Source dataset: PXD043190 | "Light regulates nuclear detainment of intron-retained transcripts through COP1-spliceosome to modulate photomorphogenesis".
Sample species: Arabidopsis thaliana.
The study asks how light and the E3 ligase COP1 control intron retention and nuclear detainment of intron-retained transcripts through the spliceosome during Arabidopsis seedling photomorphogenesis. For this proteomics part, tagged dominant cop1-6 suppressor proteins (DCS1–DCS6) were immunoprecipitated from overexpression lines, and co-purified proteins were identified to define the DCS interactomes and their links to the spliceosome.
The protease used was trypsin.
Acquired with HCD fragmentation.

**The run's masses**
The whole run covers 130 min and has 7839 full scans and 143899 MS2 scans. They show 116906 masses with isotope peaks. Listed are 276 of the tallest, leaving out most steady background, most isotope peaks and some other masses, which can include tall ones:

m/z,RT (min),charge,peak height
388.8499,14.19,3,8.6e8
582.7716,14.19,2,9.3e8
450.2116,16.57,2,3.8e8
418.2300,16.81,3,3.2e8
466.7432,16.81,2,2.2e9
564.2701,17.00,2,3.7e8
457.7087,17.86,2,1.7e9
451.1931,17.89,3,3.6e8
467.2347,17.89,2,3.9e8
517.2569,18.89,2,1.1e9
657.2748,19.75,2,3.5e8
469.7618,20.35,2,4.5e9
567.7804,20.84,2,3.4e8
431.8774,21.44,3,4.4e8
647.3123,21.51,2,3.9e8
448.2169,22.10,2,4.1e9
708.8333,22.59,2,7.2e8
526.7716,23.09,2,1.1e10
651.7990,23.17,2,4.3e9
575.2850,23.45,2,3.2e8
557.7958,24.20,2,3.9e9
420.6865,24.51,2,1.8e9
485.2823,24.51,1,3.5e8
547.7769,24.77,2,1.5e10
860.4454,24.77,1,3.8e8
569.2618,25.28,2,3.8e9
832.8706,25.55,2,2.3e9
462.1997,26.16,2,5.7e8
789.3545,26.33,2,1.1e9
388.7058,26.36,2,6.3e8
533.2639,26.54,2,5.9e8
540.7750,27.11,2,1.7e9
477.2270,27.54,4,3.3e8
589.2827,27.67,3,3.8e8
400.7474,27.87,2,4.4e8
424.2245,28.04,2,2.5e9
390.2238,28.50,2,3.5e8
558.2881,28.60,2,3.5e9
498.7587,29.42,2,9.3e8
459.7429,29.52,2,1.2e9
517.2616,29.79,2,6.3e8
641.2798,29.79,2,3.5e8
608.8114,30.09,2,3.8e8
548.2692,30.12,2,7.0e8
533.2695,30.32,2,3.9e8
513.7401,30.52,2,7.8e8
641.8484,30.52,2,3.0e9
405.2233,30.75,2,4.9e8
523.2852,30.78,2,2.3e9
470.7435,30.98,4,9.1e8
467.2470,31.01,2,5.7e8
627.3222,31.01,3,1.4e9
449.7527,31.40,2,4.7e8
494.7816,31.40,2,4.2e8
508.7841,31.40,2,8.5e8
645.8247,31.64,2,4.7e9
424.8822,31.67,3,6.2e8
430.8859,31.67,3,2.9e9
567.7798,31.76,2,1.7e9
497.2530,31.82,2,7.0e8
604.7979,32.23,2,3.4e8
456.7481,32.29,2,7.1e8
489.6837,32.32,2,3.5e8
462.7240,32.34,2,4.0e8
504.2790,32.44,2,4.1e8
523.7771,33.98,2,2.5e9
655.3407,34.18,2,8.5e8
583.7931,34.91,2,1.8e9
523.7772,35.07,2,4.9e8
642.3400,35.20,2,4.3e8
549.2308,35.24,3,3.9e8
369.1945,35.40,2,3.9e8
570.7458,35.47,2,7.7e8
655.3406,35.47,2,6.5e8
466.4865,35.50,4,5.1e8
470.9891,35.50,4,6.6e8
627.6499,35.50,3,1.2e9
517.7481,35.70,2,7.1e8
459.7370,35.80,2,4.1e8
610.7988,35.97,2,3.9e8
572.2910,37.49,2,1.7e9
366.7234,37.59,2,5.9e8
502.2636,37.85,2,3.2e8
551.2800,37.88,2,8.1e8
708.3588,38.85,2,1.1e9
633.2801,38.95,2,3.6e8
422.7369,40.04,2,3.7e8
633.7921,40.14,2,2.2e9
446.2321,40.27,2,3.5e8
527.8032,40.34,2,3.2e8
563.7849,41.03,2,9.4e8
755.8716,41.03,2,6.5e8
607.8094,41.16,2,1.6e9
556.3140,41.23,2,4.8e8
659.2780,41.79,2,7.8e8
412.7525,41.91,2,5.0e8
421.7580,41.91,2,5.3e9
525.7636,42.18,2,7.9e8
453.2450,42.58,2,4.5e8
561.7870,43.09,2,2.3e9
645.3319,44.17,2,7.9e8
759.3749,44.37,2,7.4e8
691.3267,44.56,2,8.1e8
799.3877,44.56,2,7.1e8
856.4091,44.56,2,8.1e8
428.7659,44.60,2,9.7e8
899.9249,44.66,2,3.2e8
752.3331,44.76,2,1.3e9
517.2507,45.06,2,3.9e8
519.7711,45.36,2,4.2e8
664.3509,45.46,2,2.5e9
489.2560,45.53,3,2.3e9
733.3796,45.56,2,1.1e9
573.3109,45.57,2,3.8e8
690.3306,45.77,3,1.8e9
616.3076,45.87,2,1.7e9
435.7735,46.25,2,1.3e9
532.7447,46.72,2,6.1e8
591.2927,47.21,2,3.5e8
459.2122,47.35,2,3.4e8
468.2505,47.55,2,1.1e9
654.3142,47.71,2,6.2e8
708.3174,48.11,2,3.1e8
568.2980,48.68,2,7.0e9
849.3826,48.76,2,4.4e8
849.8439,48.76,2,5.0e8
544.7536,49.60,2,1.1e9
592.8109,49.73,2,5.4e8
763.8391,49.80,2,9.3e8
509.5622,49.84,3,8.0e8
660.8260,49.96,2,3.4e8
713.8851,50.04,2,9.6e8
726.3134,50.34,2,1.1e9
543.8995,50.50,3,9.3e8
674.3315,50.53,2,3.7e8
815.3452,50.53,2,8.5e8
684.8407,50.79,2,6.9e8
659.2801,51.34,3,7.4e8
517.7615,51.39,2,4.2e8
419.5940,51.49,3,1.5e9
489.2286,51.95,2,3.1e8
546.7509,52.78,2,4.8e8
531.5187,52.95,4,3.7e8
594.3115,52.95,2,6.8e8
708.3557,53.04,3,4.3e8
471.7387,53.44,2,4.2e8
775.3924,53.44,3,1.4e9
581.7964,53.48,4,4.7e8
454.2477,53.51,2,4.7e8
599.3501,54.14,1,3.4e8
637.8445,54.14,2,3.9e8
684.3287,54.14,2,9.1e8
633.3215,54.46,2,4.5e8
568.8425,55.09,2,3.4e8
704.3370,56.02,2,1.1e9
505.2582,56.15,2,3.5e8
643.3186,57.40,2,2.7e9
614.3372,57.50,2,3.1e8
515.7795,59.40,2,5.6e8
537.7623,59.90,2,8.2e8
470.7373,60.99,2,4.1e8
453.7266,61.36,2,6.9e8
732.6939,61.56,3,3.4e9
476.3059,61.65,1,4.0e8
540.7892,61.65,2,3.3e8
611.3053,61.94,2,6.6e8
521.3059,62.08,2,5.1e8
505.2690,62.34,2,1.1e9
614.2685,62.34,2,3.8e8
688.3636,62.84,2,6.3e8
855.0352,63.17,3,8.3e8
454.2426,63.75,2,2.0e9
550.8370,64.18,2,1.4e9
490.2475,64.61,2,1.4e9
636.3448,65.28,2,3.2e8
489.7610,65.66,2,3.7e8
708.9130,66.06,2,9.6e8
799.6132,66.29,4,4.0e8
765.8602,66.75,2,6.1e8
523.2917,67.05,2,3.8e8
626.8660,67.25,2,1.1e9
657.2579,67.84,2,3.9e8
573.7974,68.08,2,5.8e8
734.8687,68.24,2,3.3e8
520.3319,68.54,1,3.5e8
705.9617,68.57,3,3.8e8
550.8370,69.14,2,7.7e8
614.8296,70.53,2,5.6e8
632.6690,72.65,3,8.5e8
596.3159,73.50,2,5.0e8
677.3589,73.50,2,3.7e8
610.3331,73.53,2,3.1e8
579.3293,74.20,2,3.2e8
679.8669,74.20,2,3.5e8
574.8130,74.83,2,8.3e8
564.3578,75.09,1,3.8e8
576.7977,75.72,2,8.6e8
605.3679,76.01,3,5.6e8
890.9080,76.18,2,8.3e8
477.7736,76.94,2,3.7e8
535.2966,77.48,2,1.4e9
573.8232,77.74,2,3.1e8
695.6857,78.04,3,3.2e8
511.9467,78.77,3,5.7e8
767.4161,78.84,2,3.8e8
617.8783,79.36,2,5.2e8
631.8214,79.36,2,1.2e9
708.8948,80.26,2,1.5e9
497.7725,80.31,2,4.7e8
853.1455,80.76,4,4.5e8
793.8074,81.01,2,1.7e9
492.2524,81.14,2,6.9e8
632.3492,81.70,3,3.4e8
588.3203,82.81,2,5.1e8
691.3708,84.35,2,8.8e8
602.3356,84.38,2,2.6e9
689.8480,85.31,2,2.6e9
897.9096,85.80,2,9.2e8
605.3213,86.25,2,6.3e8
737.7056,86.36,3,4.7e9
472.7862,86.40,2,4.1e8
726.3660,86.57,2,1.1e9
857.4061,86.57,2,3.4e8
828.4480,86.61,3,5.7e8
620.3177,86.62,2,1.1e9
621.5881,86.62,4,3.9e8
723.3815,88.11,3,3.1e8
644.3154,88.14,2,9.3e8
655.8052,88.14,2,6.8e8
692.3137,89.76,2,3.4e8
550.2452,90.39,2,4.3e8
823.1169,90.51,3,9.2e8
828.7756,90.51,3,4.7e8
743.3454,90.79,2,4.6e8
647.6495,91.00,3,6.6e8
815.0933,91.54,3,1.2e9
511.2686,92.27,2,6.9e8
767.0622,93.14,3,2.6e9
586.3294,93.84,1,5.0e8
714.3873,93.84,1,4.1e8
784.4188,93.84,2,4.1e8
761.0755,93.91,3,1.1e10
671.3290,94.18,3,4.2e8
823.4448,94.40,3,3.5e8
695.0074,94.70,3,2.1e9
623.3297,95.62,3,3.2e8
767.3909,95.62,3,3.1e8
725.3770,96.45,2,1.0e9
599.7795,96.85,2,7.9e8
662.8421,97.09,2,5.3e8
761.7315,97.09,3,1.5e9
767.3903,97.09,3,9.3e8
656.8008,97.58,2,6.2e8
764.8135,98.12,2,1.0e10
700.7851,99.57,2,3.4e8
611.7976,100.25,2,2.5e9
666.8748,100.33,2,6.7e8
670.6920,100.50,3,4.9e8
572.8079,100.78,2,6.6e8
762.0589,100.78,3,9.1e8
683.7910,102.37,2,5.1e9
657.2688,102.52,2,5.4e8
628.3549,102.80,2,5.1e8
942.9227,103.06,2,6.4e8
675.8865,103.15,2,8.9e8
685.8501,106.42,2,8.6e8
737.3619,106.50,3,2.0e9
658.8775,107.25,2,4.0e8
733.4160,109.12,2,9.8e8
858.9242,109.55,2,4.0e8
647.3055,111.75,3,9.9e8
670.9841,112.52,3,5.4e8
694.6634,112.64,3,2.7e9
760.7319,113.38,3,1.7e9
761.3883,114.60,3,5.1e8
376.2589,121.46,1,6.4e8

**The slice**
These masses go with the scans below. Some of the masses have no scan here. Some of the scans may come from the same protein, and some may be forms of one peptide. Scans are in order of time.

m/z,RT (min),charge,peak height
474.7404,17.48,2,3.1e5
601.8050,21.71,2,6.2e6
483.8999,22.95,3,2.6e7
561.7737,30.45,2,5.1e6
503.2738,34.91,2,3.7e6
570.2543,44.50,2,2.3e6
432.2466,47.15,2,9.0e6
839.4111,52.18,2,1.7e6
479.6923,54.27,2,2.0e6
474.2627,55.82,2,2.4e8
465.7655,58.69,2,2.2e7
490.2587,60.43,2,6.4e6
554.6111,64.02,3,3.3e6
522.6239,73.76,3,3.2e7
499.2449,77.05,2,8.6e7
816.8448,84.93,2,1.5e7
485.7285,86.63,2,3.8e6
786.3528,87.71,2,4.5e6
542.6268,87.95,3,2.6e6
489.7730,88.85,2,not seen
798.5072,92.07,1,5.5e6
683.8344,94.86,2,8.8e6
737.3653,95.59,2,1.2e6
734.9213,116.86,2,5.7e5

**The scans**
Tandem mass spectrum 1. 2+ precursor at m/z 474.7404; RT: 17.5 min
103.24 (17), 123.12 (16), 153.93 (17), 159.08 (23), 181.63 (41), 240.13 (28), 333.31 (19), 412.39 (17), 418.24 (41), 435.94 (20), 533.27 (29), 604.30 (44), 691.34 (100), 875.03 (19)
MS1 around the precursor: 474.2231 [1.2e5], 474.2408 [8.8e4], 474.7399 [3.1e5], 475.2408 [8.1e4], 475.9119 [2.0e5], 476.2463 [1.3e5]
Peptide call: ASVSADGSVR (prob. 99%)
Labelled peaks:
418.24,y4
533.27,y5
691.34,y7
159.08,b2
240.13,b3-H2O

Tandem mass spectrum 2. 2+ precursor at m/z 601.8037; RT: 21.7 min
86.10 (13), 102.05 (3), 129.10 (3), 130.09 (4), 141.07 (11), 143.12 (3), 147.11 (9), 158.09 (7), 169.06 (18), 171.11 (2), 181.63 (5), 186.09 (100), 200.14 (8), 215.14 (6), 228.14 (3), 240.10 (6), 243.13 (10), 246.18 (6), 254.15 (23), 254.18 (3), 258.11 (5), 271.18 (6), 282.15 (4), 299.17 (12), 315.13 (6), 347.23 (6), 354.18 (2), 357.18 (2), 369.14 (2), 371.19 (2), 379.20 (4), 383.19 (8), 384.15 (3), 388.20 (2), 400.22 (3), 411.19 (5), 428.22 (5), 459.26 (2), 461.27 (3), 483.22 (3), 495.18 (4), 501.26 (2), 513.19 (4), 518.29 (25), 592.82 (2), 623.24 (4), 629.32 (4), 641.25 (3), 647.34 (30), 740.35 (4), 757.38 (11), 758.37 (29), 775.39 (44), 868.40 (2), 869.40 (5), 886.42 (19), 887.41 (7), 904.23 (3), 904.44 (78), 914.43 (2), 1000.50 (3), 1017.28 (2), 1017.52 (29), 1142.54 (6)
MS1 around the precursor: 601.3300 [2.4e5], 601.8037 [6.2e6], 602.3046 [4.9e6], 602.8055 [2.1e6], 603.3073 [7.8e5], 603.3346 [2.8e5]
Peptide call: ANIEQEGNTVK (prob. 99%)
Labelled peaks:
147.11,y1
246.18,y2
347.23,y3
461.27,y4
518.29,y5
647.34,y6
775.39,y7
388.20,y7++
904.44,y8
1017.52,y9
186.09,b2
299.17,b3
428.22,b4
129.10,y1-H2O
130.09,y1-NH3
501.26,y5-NH3
629.32,y6-H2O
757.38,y7-H2O
758.37,y7-NH3
379.20,y7-H2O++
886.42,y8-H2O
887.41,y8-NH3
1000.50,y9-NH3
169.06,b2-NH3
282.15,b3-NH3
411.19,b4-NH3
158.09,a2
271.18,a3
400.22,a4
200.14,int NI-CO
215.14,int IE-CO
228.14,int NI
240.10,int EQ-H2O
243.13,int IE
258.11,int EQ
315.13,int QEG
357.18,int NIE
86.10,immonium L/I
102.05,immonium E

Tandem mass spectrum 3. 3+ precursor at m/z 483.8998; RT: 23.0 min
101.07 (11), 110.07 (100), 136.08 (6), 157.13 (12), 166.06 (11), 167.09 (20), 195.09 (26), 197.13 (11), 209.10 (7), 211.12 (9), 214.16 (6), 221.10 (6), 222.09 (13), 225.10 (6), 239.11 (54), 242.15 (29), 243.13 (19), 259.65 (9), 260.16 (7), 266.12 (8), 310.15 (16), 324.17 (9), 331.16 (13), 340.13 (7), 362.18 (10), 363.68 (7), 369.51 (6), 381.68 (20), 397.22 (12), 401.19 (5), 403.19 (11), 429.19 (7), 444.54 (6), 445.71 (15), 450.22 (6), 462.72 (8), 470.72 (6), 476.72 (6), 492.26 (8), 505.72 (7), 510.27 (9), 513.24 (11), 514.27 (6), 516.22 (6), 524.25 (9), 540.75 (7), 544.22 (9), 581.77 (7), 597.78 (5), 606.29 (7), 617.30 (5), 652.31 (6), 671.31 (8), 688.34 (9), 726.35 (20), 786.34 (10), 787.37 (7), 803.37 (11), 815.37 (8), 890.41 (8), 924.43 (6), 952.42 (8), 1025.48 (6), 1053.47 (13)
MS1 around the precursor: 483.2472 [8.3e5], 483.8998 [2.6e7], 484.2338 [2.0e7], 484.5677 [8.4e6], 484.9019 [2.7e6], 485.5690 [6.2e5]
Peptide call: THAISHDAGYHQL (prob. 99%)
Labelled peaks:
260.16,y2
397.22,y3
617.30,y5
688.34,y6
803.37,y7
470.72,y8++
606.29,y11++
450.22,y12+++
239.11,b2
310.15,b3
510.27,b5
324.17,b6++
381.68,b7++
890.41,b9
445.71,b9++
1053.47,b10
242.15,y2-H2O
243.13,y2-NH3
671.31,y6-NH3
786.34,y7-NH3
505.72,y9-NH3++
597.78,y11-NH3++
221.10,b2-H2O
492.26,b5-H2O
211.12,a2
1025.48,a10
209.10,int HA
225.10,int SH
266.12,int HQ
429.19,int YHQ
101.07,immonium Q
110.07,immonium H
136.08,immonium Y

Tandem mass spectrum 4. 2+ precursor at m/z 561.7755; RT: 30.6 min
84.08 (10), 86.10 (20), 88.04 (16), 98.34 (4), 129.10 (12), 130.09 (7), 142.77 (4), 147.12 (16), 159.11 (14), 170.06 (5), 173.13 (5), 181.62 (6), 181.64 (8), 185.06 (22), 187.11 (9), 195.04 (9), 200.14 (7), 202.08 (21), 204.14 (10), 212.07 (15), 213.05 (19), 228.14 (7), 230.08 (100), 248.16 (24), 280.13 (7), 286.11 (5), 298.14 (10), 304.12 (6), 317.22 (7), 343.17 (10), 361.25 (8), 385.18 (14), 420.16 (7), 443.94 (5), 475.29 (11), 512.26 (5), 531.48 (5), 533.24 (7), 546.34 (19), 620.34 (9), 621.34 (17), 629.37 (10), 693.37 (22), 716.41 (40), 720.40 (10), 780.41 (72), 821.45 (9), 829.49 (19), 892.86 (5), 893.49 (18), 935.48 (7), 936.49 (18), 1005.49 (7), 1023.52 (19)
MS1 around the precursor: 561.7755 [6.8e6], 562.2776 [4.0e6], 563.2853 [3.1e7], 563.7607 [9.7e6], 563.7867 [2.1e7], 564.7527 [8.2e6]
Peptide call: DNLSM(+15.99)ANITK (prob. 99%)
Labelled peaks:
147.12,y1
248.16,y2
361.25,y3
475.29,y4
546.34,y5
693.37,y6
780.41,y7
893.49,y8
230.08,b2
343.17,b3
129.10,y1-H2O
130.09,y1-NH3
629.37,y6-CH4SO
716.41,y7-CH4SO
829.49,y8-CH4SO
212.07,b2-H2O
213.05,b2-NH3
88.04,a1
202.08,a2
200.14,int NL-CO
228.14,int NL
420.16,int SM(+15.99)AN
84.08,immonium K-NH3
86.10,immonium L/I

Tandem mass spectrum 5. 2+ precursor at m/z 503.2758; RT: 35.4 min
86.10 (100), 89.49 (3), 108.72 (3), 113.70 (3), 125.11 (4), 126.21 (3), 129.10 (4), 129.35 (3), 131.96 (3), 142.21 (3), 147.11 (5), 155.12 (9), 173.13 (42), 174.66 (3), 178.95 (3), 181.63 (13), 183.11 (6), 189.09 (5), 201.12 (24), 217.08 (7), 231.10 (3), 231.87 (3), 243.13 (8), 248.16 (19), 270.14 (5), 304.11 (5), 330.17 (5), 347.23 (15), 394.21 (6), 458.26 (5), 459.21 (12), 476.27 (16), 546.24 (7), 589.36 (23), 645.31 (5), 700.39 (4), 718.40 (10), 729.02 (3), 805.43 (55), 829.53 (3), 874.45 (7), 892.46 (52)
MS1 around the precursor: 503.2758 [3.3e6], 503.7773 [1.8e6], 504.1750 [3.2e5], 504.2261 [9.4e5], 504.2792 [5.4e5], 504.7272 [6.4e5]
Peptide call: LSSEIEVTK (prob. 99%)
Labelled peaks:
147.11,y1
248.16,y2
347.23,y3
476.27,y4
589.36,y5
718.40,y6
805.43,y7
892.46,y8
201.12,b2
129.10,y1-H2O
458.26,y4-H2O
700.39,y6-H2O
394.21,y7-H2O++
874.45,y8-H2O
183.11,b2-H2O
270.14,b3-H2O
173.13,a2
189.09,int SE-CO
217.08,int SE
243.13,int EI
304.11,int SSE
330.17,int SEI
459.21,int SEIE
86.10,immonium L/I

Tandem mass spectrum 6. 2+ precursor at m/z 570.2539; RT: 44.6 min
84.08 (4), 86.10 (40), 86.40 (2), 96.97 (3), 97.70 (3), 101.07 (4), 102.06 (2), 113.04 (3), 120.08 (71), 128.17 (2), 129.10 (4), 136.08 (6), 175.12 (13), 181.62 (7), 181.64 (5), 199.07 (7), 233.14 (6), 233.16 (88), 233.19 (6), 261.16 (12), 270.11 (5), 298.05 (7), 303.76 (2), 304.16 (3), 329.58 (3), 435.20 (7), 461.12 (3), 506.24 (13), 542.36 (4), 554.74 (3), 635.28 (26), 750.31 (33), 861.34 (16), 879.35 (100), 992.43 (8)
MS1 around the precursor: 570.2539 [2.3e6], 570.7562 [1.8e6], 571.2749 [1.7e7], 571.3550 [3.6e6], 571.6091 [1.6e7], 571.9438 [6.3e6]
Peptide call: FIEDEAMER (prob. 99%)
Labelled peaks:
175.12,y1
304.16,y2
435.20,y3
506.24,y4
635.28,y5
750.31,y6
879.35,y7
992.43,y8
261.16,b2
861.34,y7-H2O
233.16,a2
86.10,immonium L/I
102.06,immonium E
120.08,immonium F

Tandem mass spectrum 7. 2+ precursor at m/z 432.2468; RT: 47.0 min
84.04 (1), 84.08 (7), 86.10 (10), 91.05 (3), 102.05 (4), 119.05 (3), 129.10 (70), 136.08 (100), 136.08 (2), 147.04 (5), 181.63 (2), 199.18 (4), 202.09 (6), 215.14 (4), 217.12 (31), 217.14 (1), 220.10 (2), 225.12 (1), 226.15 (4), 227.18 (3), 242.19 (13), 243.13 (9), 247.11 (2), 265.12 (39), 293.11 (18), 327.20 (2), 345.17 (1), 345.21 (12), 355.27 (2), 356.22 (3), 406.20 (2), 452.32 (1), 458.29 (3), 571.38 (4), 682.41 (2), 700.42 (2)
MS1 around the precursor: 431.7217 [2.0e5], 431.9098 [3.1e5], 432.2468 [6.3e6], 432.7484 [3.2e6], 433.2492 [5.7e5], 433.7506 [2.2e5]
Peptide call: YELLKPT (prob. 99%)
Labelled peaks:
217.12,y2
345.21,y3
458.29,y4
571.38,y5
700.42,y6
293.11,b2
406.20,b3
102.05,y1-H2O
327.20,y3-H2O
682.41,y6-H2O
265.12,a2
199.18,int LL-CO
215.14,int EL-CO
225.12,int EL-H2O
226.15,int KP
227.18,int LL
242.19,int LK
243.13,int EL
355.27,int LLK
356.22,int ELL
452.32,int LLKP
84.04,immonium E-H2O
84.08,immonium K-NH3
86.10,immonium L/I
136.08,immonium Y

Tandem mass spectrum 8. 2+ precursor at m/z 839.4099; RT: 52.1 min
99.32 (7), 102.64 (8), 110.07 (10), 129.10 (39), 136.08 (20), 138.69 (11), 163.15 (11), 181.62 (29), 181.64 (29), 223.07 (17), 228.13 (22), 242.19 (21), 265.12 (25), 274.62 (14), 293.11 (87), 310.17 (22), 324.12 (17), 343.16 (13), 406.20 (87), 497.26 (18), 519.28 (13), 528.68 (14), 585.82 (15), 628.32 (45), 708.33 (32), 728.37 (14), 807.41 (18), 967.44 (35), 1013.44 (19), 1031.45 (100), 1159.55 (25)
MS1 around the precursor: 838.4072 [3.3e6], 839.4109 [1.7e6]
Compared with scan 7, this peptide measures about 814.33 Da heavier. Recurring here: that scan's b2 and b3. Moved by the same mass: scan 7's y2 to 1031.45 (y10 here), y3 to 1159.55 (y11 here).
Peptide call: YELLKPTSEHGVTGM(+15.99) (prob. 99%)
Labelled peaks:
223.07,y2
324.12,y3
1031.45,y10
1159.55,y11
293.11,b2
406.20,b3
519.28,b4
628.32,b11++
728.37,b13++
1013.44,y10-H2O
265.12,a2
807.41,p-CH4SO++
242.19,int LK
110.07,immonium H
136.08,immonium Y

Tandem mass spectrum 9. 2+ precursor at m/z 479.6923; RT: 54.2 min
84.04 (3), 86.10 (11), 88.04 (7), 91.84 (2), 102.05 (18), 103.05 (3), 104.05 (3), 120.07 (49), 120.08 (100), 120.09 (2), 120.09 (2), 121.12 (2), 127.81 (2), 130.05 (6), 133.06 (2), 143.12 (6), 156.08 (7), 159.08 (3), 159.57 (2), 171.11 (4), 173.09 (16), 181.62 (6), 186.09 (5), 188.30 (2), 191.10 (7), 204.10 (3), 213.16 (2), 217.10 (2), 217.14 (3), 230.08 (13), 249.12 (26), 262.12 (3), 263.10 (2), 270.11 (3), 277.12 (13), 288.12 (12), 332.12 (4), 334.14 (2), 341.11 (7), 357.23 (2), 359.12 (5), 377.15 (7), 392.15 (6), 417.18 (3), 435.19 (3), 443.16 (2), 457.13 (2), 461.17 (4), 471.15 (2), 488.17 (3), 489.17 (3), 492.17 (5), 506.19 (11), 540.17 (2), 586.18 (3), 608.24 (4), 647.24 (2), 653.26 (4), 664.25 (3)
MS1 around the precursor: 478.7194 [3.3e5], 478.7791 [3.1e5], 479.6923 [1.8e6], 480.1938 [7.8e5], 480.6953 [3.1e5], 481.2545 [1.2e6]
Peptide call: FEDNFDAT (prob. 99%)
Labelled peaks:
120.07,y1
191.10,y2
277.12,b2
392.15,b3
506.19,b4
653.26,b5
102.05,y1-H2O
173.09,y2-H2O
288.12,y3-H2O
435.19,y4-H2O
664.25,y6-H2O
488.17,b4-H2O
489.17,b4-NH3
249.12,a2
230.08,int DN
262.12,int NF
263.10,int FD
334.14,int FDA
377.15,int DNF
492.17,int DNFD
84.04,immonium E-H2O
88.04,immonium D
120.08,immonium F

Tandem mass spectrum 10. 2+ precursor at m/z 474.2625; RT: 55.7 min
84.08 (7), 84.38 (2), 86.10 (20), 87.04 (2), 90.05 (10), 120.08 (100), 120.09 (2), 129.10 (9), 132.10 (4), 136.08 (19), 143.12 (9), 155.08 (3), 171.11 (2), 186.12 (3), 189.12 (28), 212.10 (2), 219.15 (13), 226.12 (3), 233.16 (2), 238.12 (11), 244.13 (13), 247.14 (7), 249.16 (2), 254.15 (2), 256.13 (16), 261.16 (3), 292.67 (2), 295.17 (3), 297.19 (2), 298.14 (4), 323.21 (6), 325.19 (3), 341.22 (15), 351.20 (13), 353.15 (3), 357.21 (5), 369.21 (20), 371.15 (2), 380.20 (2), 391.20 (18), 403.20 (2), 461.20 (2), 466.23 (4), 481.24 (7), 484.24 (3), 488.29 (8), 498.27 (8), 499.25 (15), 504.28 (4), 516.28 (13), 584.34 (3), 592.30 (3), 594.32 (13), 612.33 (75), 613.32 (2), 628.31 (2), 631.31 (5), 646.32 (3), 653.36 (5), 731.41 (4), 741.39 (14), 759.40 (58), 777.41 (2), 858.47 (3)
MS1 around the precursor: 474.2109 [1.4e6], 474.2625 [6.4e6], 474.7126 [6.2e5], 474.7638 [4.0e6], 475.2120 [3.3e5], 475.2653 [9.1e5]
Peptide call: EPKGSFIGI (prob. 60%)
Labelled peaks:
132.10,y1
189.12,y2
499.25,b5
646.32,b6
759.40,b7
380.20,b7++
171.11,y2-H2O
481.24,b5-H2O
628.31,b6-H2O
741.39,b7-H2O
731.41,a7
84.08,immonium K-NH3
86.10,immonium L/I
120.08,immonium F

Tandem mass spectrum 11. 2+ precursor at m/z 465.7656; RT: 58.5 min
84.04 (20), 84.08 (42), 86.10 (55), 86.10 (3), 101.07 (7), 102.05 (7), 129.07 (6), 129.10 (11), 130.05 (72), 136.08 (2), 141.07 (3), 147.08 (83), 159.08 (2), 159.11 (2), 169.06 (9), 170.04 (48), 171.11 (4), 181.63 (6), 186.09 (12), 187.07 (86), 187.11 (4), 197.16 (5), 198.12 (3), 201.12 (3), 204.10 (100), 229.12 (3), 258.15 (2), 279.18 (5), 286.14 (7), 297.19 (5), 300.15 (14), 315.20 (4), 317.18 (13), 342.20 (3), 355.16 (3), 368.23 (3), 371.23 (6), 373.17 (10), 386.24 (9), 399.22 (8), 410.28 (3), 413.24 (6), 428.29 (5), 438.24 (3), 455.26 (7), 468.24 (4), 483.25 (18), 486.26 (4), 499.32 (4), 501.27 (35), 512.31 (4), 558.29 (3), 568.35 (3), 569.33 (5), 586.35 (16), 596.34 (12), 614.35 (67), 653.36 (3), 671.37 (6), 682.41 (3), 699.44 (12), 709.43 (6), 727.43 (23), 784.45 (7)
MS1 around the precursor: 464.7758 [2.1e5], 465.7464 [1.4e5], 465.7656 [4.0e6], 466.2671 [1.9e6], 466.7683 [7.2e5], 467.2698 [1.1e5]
Peptide call: KSVADILGQ (prob. 99%)
Labelled peaks:
147.08,y1
204.10,y2
317.18,y3
315.20,b3
386.24,b4
501.27,b5
614.35,b6
727.43,b7
784.45,b8
129.07,y1-H2O
130.05,y1-NH3
186.09,y2-H2O
187.07,y2-NH3
300.15,y3-NH3
413.24,y4-NH3
198.12,b2-H2O
297.19,b3-H2O
368.23,b4-H2O
483.25,b5-H2O
596.34,b6-H2O
709.43,b7-H2O
586.35,a6
699.44,a7
159.11,int SV-CO
171.11,int VA
187.11,int SV
201.12,int DI-CO
229.12,int DI
258.15,int SVA
286.14,int VAD
342.20,int DIL
373.17,int SVAD
399.22,int VADI
84.04,immonium Q-NH3
84.08,immonium K-NH3
86.10,immonium L/I
101.07,immonium Q

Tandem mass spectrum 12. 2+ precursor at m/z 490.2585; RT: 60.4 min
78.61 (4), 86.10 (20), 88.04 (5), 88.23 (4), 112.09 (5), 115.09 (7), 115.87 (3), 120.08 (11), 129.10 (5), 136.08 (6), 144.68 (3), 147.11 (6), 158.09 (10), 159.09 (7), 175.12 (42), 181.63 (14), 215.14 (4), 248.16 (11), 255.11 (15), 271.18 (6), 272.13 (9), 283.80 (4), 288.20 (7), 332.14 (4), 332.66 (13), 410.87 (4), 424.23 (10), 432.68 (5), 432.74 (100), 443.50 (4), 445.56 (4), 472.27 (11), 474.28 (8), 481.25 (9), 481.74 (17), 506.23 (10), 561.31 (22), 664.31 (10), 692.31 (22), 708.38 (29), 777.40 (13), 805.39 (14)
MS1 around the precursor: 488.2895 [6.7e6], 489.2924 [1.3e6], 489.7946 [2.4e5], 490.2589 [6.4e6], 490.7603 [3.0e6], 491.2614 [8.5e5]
Peptide call: DRFSWLR (prob. 99%)
Labelled peaks:
175.12,y1
288.20,y2
474.28,y3
561.31,y4
708.38,y5
432.74,y6++
272.13,b2
506.23,b4
692.31,b5
805.39,b6
158.09,y1-NH3
271.18,y2-NH3
424.23,y6-NH3++
255.11,b2-NH3
88.04,a1
664.31,a5
777.40,a6
481.25,p-H2O++
481.74,p-NH3++
86.10,immonium L/I
112.09,immonium R-NH3
120.08,immonium F
159.09,immonium W

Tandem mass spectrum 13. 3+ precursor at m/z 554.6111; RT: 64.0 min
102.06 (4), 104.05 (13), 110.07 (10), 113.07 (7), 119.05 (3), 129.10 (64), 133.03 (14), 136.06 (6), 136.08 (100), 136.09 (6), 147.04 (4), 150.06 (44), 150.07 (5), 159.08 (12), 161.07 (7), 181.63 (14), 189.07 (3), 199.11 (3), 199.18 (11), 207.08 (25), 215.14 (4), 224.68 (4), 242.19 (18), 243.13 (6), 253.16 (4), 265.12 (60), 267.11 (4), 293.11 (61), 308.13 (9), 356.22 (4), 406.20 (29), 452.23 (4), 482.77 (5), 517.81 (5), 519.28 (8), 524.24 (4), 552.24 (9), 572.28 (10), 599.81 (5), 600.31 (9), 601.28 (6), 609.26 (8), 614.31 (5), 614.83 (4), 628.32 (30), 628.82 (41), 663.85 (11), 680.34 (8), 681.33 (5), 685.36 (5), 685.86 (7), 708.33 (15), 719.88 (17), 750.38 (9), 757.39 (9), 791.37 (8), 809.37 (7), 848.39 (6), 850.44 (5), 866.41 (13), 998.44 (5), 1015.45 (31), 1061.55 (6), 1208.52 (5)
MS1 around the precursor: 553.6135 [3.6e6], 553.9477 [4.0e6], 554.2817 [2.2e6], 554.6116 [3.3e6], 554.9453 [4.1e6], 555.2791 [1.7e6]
Compared with scan 8, the neutral mass is about 15.99 Da lighter. Shared peaks include that scan's b2, b3, b4 and b11++. Moved by the same mass: that scan's y2 to 207.08, y3 to 308.13, y10 to 1015.45.
Peptide call: YELLKPTSEHGVTGM (prob. 99%)
Labelled peaks:
150.06,y1
207.08,y2
308.13,y3
601.28,y6
1015.45,y10
572.28,y11++
628.82,y12++
685.36,y13++
293.11,b2
406.20,b3
519.28,b4
1061.55,b9
599.81,b10++
628.32,b11++
189.07,y2-H2O
265.12,a2
159.08,int TG
215.14,int EL-CO
242.19,int LK
243.13,int EL
267.11,int EH
356.22,int ELL
552.24,int PTSEH
609.26,int PTSEHG
102.06,immonium E
104.05,immonium M
110.07,immonium H
136.08,immonium Y
685.86,y13++ iso1

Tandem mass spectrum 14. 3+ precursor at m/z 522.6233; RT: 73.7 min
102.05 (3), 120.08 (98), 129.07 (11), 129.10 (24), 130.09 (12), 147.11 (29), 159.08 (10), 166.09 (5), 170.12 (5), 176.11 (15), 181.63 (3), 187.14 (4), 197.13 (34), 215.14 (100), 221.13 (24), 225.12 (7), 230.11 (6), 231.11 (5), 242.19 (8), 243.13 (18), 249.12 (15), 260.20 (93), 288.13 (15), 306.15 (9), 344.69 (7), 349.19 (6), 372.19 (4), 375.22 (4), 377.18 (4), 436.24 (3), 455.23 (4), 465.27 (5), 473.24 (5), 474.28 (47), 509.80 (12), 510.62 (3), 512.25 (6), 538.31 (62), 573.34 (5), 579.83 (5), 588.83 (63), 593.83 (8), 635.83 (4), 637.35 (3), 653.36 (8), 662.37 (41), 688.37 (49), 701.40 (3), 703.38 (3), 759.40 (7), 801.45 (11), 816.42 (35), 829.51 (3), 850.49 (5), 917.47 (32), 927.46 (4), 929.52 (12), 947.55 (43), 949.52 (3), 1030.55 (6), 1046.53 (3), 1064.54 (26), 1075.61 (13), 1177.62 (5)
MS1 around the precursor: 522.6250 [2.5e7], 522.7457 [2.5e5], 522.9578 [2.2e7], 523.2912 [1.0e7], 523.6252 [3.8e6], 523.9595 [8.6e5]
Peptide call: unknown

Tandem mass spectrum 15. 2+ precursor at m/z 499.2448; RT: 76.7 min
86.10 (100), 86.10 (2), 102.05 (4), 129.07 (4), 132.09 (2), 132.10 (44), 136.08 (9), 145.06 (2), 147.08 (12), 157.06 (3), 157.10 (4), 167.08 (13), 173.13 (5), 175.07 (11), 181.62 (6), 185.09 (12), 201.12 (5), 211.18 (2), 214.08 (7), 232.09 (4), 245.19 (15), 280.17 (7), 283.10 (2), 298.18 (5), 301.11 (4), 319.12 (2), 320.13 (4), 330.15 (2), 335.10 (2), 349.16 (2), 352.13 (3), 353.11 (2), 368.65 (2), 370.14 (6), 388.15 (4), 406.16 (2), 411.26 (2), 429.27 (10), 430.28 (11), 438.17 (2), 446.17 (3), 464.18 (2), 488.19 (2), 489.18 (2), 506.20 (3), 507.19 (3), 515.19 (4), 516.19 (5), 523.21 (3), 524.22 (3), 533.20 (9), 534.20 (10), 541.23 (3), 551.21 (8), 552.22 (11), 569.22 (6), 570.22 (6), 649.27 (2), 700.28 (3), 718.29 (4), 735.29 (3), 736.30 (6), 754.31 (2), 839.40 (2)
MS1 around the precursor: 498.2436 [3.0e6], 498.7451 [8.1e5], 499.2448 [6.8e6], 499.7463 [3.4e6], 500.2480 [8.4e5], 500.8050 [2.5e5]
Peptide call: not identified

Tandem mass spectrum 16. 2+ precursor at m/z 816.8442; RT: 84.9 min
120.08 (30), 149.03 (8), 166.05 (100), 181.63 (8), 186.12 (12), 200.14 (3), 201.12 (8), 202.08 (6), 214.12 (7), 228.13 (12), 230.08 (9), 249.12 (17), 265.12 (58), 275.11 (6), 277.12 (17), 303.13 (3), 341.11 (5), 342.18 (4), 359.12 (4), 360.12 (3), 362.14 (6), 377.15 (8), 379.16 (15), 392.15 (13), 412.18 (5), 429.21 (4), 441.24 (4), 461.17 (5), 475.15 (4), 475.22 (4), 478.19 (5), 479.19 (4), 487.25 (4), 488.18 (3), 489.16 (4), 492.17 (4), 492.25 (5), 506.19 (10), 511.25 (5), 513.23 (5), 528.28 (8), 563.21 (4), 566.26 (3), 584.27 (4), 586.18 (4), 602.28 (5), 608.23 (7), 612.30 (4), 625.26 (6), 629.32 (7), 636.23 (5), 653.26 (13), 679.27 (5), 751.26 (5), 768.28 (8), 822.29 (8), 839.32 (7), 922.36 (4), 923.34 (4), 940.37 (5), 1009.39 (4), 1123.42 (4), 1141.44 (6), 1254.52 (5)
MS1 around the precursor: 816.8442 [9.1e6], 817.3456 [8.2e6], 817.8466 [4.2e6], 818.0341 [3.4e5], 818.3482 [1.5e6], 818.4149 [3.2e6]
Relative to scan 9, the neutral mass is about 674.30 Da heavier. The peaks in common include that scan's b2, b3, b4 and b5.
Peptide call: FEDNFDATSNLNVM(+15.99) (prob. 99%)
Labelled peaks:
166.05,y1
265.12,y2
379.16,y3
492.25,y4
277.12,b2
392.15,b3
506.19,b4
653.26,b5
768.28,b6
839.32,b7
940.37,b8
1141.44,b10
1254.52,b11
201.12,y2-CH4SO
362.14,y3-NH3
475.22,y4-NH3
629.32,y6-CH4SO
488.18,b4-H2O
489.16,b4-NH3
636.23,b5-NH3
751.26,b6-NH3
822.29,b7-NH3
922.36,b8-H2O
923.34,b8-NH3
1009.39,b9-H2O
1123.42,b10-H2O
249.12,a2
478.19,a4
625.26,a5
186.12,int NV-CO
200.14,int NL-CO
202.08,int SN
214.12,int NV
228.13,int NL
230.08,int DN
303.13,int TSN
342.18,int NLN
377.15,int DNF
429.21,int SNLN
441.24,int NLNV
492.17,int DNFD
120.08,immonium F

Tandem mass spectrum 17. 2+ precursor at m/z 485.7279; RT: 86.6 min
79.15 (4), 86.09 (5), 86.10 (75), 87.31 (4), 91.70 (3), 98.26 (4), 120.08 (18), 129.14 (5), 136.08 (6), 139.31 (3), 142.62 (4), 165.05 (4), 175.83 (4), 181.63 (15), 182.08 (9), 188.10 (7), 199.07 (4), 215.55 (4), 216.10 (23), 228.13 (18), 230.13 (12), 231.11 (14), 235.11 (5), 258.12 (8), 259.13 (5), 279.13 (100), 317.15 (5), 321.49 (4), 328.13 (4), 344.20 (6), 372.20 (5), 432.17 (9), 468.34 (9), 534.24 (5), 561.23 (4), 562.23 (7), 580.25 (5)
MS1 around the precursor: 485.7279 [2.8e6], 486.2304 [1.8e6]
Peptide call: TNTDFLPY (prob. 99%)
Labelled peaks:
182.08,y1
279.13,y2
216.10,b2
317.15,b3
432.17,b4
199.07,b2-NH3
561.23,b5-H2O
188.10,a2
86.10,immonium L/I
120.08,immonium F
136.08,immonium Y

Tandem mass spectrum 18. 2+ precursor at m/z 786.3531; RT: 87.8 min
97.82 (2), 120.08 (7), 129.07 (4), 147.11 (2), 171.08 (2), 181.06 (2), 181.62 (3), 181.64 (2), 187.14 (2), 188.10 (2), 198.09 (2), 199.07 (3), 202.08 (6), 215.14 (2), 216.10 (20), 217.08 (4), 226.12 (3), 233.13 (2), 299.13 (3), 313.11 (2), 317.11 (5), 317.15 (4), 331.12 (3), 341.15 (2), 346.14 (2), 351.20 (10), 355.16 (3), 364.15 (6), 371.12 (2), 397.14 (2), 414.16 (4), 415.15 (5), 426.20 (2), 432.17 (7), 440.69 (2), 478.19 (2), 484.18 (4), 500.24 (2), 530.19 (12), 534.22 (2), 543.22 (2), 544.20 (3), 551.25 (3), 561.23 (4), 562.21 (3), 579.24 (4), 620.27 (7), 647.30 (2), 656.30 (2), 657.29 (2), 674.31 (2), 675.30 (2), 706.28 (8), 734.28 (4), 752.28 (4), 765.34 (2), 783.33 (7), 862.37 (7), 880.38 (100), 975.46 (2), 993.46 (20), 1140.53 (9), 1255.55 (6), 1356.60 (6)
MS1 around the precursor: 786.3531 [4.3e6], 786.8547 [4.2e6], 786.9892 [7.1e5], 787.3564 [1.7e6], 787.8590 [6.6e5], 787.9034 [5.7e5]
Relative to scan 17, the neutral mass is about 601.25 Da heavier. Shared peaks include scan 17's b2, b3 and b4. Shifted by that mass: scan 17's y1 to 783.33 (y7 here), y2 to 880.38 (y8 here).
Peptide call: TNTDFLPYN(-17.03)GDGFK (prob. 70%)
Labelled peaks:
147.11,y1
351.20,y3
620.27,y6
783.33,y7
880.38,y8
440.69,y8++
993.46,y9
1140.53,y10
1255.55,y11
1356.60,y12
216.10,b2
317.15,b3
432.17,b4
579.24,b5
862.37,y8-H2O
975.46,y9-H2O
198.09,b2-H2O
199.07,b2-NH3
299.13,b3-H2O
414.16,b4-H2O
415.15,b4-NH3
561.23,b5-H2O
562.21,b5-NH3
674.31,b6-H2O
675.30,b6-NH3
188.10,a2
551.25,a5
217.08,int TD
313.11,int NTD-H2O
331.12,int NTD
346.14,int TDF-H2O
364.15,int TDF
478.19,int NTDF
530.19,int PYN(-17.03)GD
120.08,immonium F

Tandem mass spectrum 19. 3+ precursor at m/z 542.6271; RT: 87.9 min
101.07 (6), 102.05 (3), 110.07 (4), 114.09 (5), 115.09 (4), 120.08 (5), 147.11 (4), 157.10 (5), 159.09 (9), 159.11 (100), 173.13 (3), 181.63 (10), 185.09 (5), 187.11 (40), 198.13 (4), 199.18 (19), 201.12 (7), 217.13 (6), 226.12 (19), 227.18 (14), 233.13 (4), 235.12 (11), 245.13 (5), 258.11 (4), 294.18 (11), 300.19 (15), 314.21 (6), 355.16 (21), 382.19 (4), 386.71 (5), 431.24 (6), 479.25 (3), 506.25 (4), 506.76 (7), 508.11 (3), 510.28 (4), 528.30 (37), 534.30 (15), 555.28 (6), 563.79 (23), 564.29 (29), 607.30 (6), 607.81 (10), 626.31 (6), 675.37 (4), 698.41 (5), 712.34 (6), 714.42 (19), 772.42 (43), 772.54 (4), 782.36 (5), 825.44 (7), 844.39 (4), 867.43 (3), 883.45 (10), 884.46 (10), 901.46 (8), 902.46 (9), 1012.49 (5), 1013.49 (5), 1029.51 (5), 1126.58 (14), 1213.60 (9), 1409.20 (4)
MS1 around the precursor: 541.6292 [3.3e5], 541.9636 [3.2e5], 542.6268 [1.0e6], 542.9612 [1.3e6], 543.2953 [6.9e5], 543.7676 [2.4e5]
Peptide call: SVLLSPQEPFPHFK (prob. 99%)
Labelled peaks:
147.11,y1
294.18,y2
431.24,y3
528.30,y4
675.37,y5
772.42,y6
386.71,y6++
901.46,y7
1029.51,y8
1126.58,y9
563.79,y9++
1213.60,y10
607.30,y10++
187.11,b2
300.19,b3
510.28,y4-H2O
883.45,y7-H2O
1012.49,y8-NH3
506.25,y8-H2O++
506.76,y8-NH3++
555.28,y9-NH3++
159.11,a2
157.10,int SP-CO
173.13,int LS-CO
185.09,int SP
198.13,int PQ-CO
199.18,int LL-CO
201.12,int LS
217.13,int PF-CO
226.12,int PQ
227.18,int LL
235.12,int PH
245.13,int PF
258.11,int QE
314.21,int LLS
355.16,int PQE
382.19,int FPH
626.31,int PFPHF
101.07,immonium Q
102.05,immonium E
110.07,immonium H
120.08,immonium F
564.29,y9++ iso1
902.46,y7 iso1
1013.49,y8-NH3 iso1

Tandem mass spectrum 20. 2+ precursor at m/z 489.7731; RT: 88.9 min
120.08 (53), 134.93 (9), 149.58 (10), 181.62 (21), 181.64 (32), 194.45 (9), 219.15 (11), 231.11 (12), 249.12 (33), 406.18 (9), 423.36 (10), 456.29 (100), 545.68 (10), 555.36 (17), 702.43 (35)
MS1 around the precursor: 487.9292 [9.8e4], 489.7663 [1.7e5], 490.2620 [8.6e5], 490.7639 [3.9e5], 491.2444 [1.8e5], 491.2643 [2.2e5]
Peptide call: EFFVPALR (prob. 90%)
Labelled peaks:
456.29,y4
555.36,y5
702.43,y6
406.18,b3-H2O
249.12,a2
120.08,immonium F

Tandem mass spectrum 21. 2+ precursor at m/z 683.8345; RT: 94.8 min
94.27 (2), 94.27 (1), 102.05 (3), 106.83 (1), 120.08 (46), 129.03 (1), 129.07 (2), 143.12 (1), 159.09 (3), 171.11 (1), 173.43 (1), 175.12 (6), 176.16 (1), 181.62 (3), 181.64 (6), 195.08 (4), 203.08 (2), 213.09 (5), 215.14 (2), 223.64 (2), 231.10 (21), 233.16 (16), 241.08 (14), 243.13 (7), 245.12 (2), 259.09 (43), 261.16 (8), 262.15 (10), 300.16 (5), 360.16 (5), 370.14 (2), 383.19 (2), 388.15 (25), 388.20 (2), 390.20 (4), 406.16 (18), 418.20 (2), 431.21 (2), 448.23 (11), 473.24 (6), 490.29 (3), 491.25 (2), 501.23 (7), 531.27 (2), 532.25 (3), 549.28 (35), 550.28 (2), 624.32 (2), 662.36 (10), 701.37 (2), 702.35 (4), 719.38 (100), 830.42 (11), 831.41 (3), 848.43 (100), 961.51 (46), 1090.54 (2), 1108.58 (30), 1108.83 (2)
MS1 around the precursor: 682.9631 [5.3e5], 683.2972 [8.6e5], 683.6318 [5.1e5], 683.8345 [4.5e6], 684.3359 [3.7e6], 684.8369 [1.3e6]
Peptide call: EEFLEGITWSR (prob. 99%)
Labelled peaks:
175.12,y1
262.15,y2
448.23,y3
549.28,y4
662.36,y5
719.38,y6
848.43,y7
961.51,y8
1108.58,y9
259.09,b2
406.16,b3
245.12,y2-NH3
431.21,y3-NH3
531.27,y4-H2O
532.25,y4-NH3
701.37,y6-H2O
702.35,y6-NH3
830.42,y7-H2O
831.41,y7-NH3
241.08,b2-H2O
388.15,b3-H2O
501.23,b4-H2O
102.05,a1
231.10,a2
143.12,int GI-CO
171.11,int GI
215.14,int IT
233.16,int FL-CO
243.13,int LE
261.16,int FL
300.16,int LEG
390.20,int EFL
120.08,immonium F
159.09,immonium W

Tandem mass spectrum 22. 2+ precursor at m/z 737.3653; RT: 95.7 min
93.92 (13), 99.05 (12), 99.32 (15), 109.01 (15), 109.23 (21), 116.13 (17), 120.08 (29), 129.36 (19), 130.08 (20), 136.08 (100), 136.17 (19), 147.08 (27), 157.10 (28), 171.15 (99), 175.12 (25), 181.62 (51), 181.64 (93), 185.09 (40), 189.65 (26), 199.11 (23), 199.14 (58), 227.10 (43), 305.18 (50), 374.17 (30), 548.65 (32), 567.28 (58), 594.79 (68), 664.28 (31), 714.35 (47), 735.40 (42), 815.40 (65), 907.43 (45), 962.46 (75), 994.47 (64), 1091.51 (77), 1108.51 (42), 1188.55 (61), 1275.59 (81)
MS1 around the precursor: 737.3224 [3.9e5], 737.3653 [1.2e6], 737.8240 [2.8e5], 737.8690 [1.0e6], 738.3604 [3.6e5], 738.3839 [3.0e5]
Peptide call: VVSPEFTFFDGTK (prob. 99%)
Labelled peaks:
305.18,y3
567.28,y5
714.35,y6
815.40,y7
962.46,y8
1091.51,y9
1188.55,y10
594.79,y10++
1275.59,y11
199.14,b2
130.08,y1-NH3
171.15,a2
157.10,int SP-CO
185.09,int SP
199.11,int PE-CO
227.10,int PE
374.17,int PEF
120.08,immonium F

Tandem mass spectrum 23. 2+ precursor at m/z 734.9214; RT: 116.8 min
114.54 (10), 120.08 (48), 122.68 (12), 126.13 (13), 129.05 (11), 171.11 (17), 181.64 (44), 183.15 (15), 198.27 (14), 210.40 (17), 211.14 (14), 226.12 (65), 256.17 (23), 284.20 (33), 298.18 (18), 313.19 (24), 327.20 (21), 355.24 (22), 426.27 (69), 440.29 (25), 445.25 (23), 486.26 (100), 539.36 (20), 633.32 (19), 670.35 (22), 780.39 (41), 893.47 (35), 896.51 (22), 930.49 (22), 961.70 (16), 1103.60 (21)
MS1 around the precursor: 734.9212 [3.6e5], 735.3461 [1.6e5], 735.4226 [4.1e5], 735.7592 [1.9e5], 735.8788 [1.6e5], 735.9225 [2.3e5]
Peptide call: AVLAALPSIFPQIE (prob. 99%)
Labelled peaks:
486.26,y4
633.32,y5
930.49,y8
171.11,b2
284.20,b3
355.24,b4
426.27,b5
539.36,b6
183.15,int LP-CO
211.14,int LP
226.12,int PQ
256.17,int LAA
298.18,int LPS
120.08,immonium F

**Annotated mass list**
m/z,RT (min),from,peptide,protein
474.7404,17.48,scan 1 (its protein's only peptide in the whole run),ASVSADGSVR,TTG1 (or a close relative) (rests on one peptide)
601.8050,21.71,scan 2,ANIEQEGNTVK,LOX2
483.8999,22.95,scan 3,THAISHDAGYHQL,LOX2
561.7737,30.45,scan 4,DNLSM(+15.99)ANITK,OSCA3.1
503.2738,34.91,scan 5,LSSEIEVTK,CBSCBSPB4
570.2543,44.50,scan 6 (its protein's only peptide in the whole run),FIEDEAMER,At4g34730 (rests on one peptide)
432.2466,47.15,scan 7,YELLKPT,LOX2
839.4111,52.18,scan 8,YELLKPTSEHGVTGM(+15.99),LOX2
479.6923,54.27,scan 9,FEDNFDAT,PSBP1
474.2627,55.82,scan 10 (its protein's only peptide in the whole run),EPKGSFIGI (uncertain),"SKOR, if the peptide is right (rests on one peptide)"
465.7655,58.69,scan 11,KSVADILGQ,CURT1C
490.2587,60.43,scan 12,DRFSWLR,LOX2
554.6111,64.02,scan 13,YELLKPTSEHGVTGM,LOX2
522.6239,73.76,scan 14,unlabelled,-
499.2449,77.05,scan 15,unlabelled,-
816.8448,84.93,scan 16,FEDNFDATSNLNVM(+15.99),PSBP1
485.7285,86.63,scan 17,TNTDFLPY,PSBP1
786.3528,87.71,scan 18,TNTDFLPYN(-17.03)GDGFK (uncertain),"PSBP1, if the peptide is right"
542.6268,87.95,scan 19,SVLLSPQEPFPHFK,LOX2
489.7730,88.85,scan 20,EFFVPALR,Calcium-dependent lipid-binding family protein (A0A1P8AMQ1)
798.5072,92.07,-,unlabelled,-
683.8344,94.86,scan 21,EEFLEGITWSR,LOX2
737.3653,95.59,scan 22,VVSPEFTFFDGTK,Calcium-dependent lipid-binding family protein (A0A1P8AMQ1)
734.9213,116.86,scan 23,AVLAALPSIFPQIE,LOX2

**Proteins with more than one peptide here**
- Scans 2, 3, 7, 8, 12, 13, 19, 21 and 23: 8 peptides of Lipoxygenase 2, chloroplastic (LOX2, P38418). These scans cover residues 57-67, 83-93, 315-342, 390-396, 539-551 and 874-888 of its 896 residues.
- Scans 9, 16 and 17: 3 peptides of Oxygen-evolving enhancer protein 2-1, chloroplastic (PSBP1, Q42029). These scans cover residues 91-98 and 126-139 of its 263 residues. Scan 18 may belong here too.
- Scans 20 and 22: 2 peptides of Calcium-dependent lipid-binding family protein (At1g48090, A0A1P8AMQ1). These scans cover residues 1763-1770 and 1938-1950 of its 4173 residues.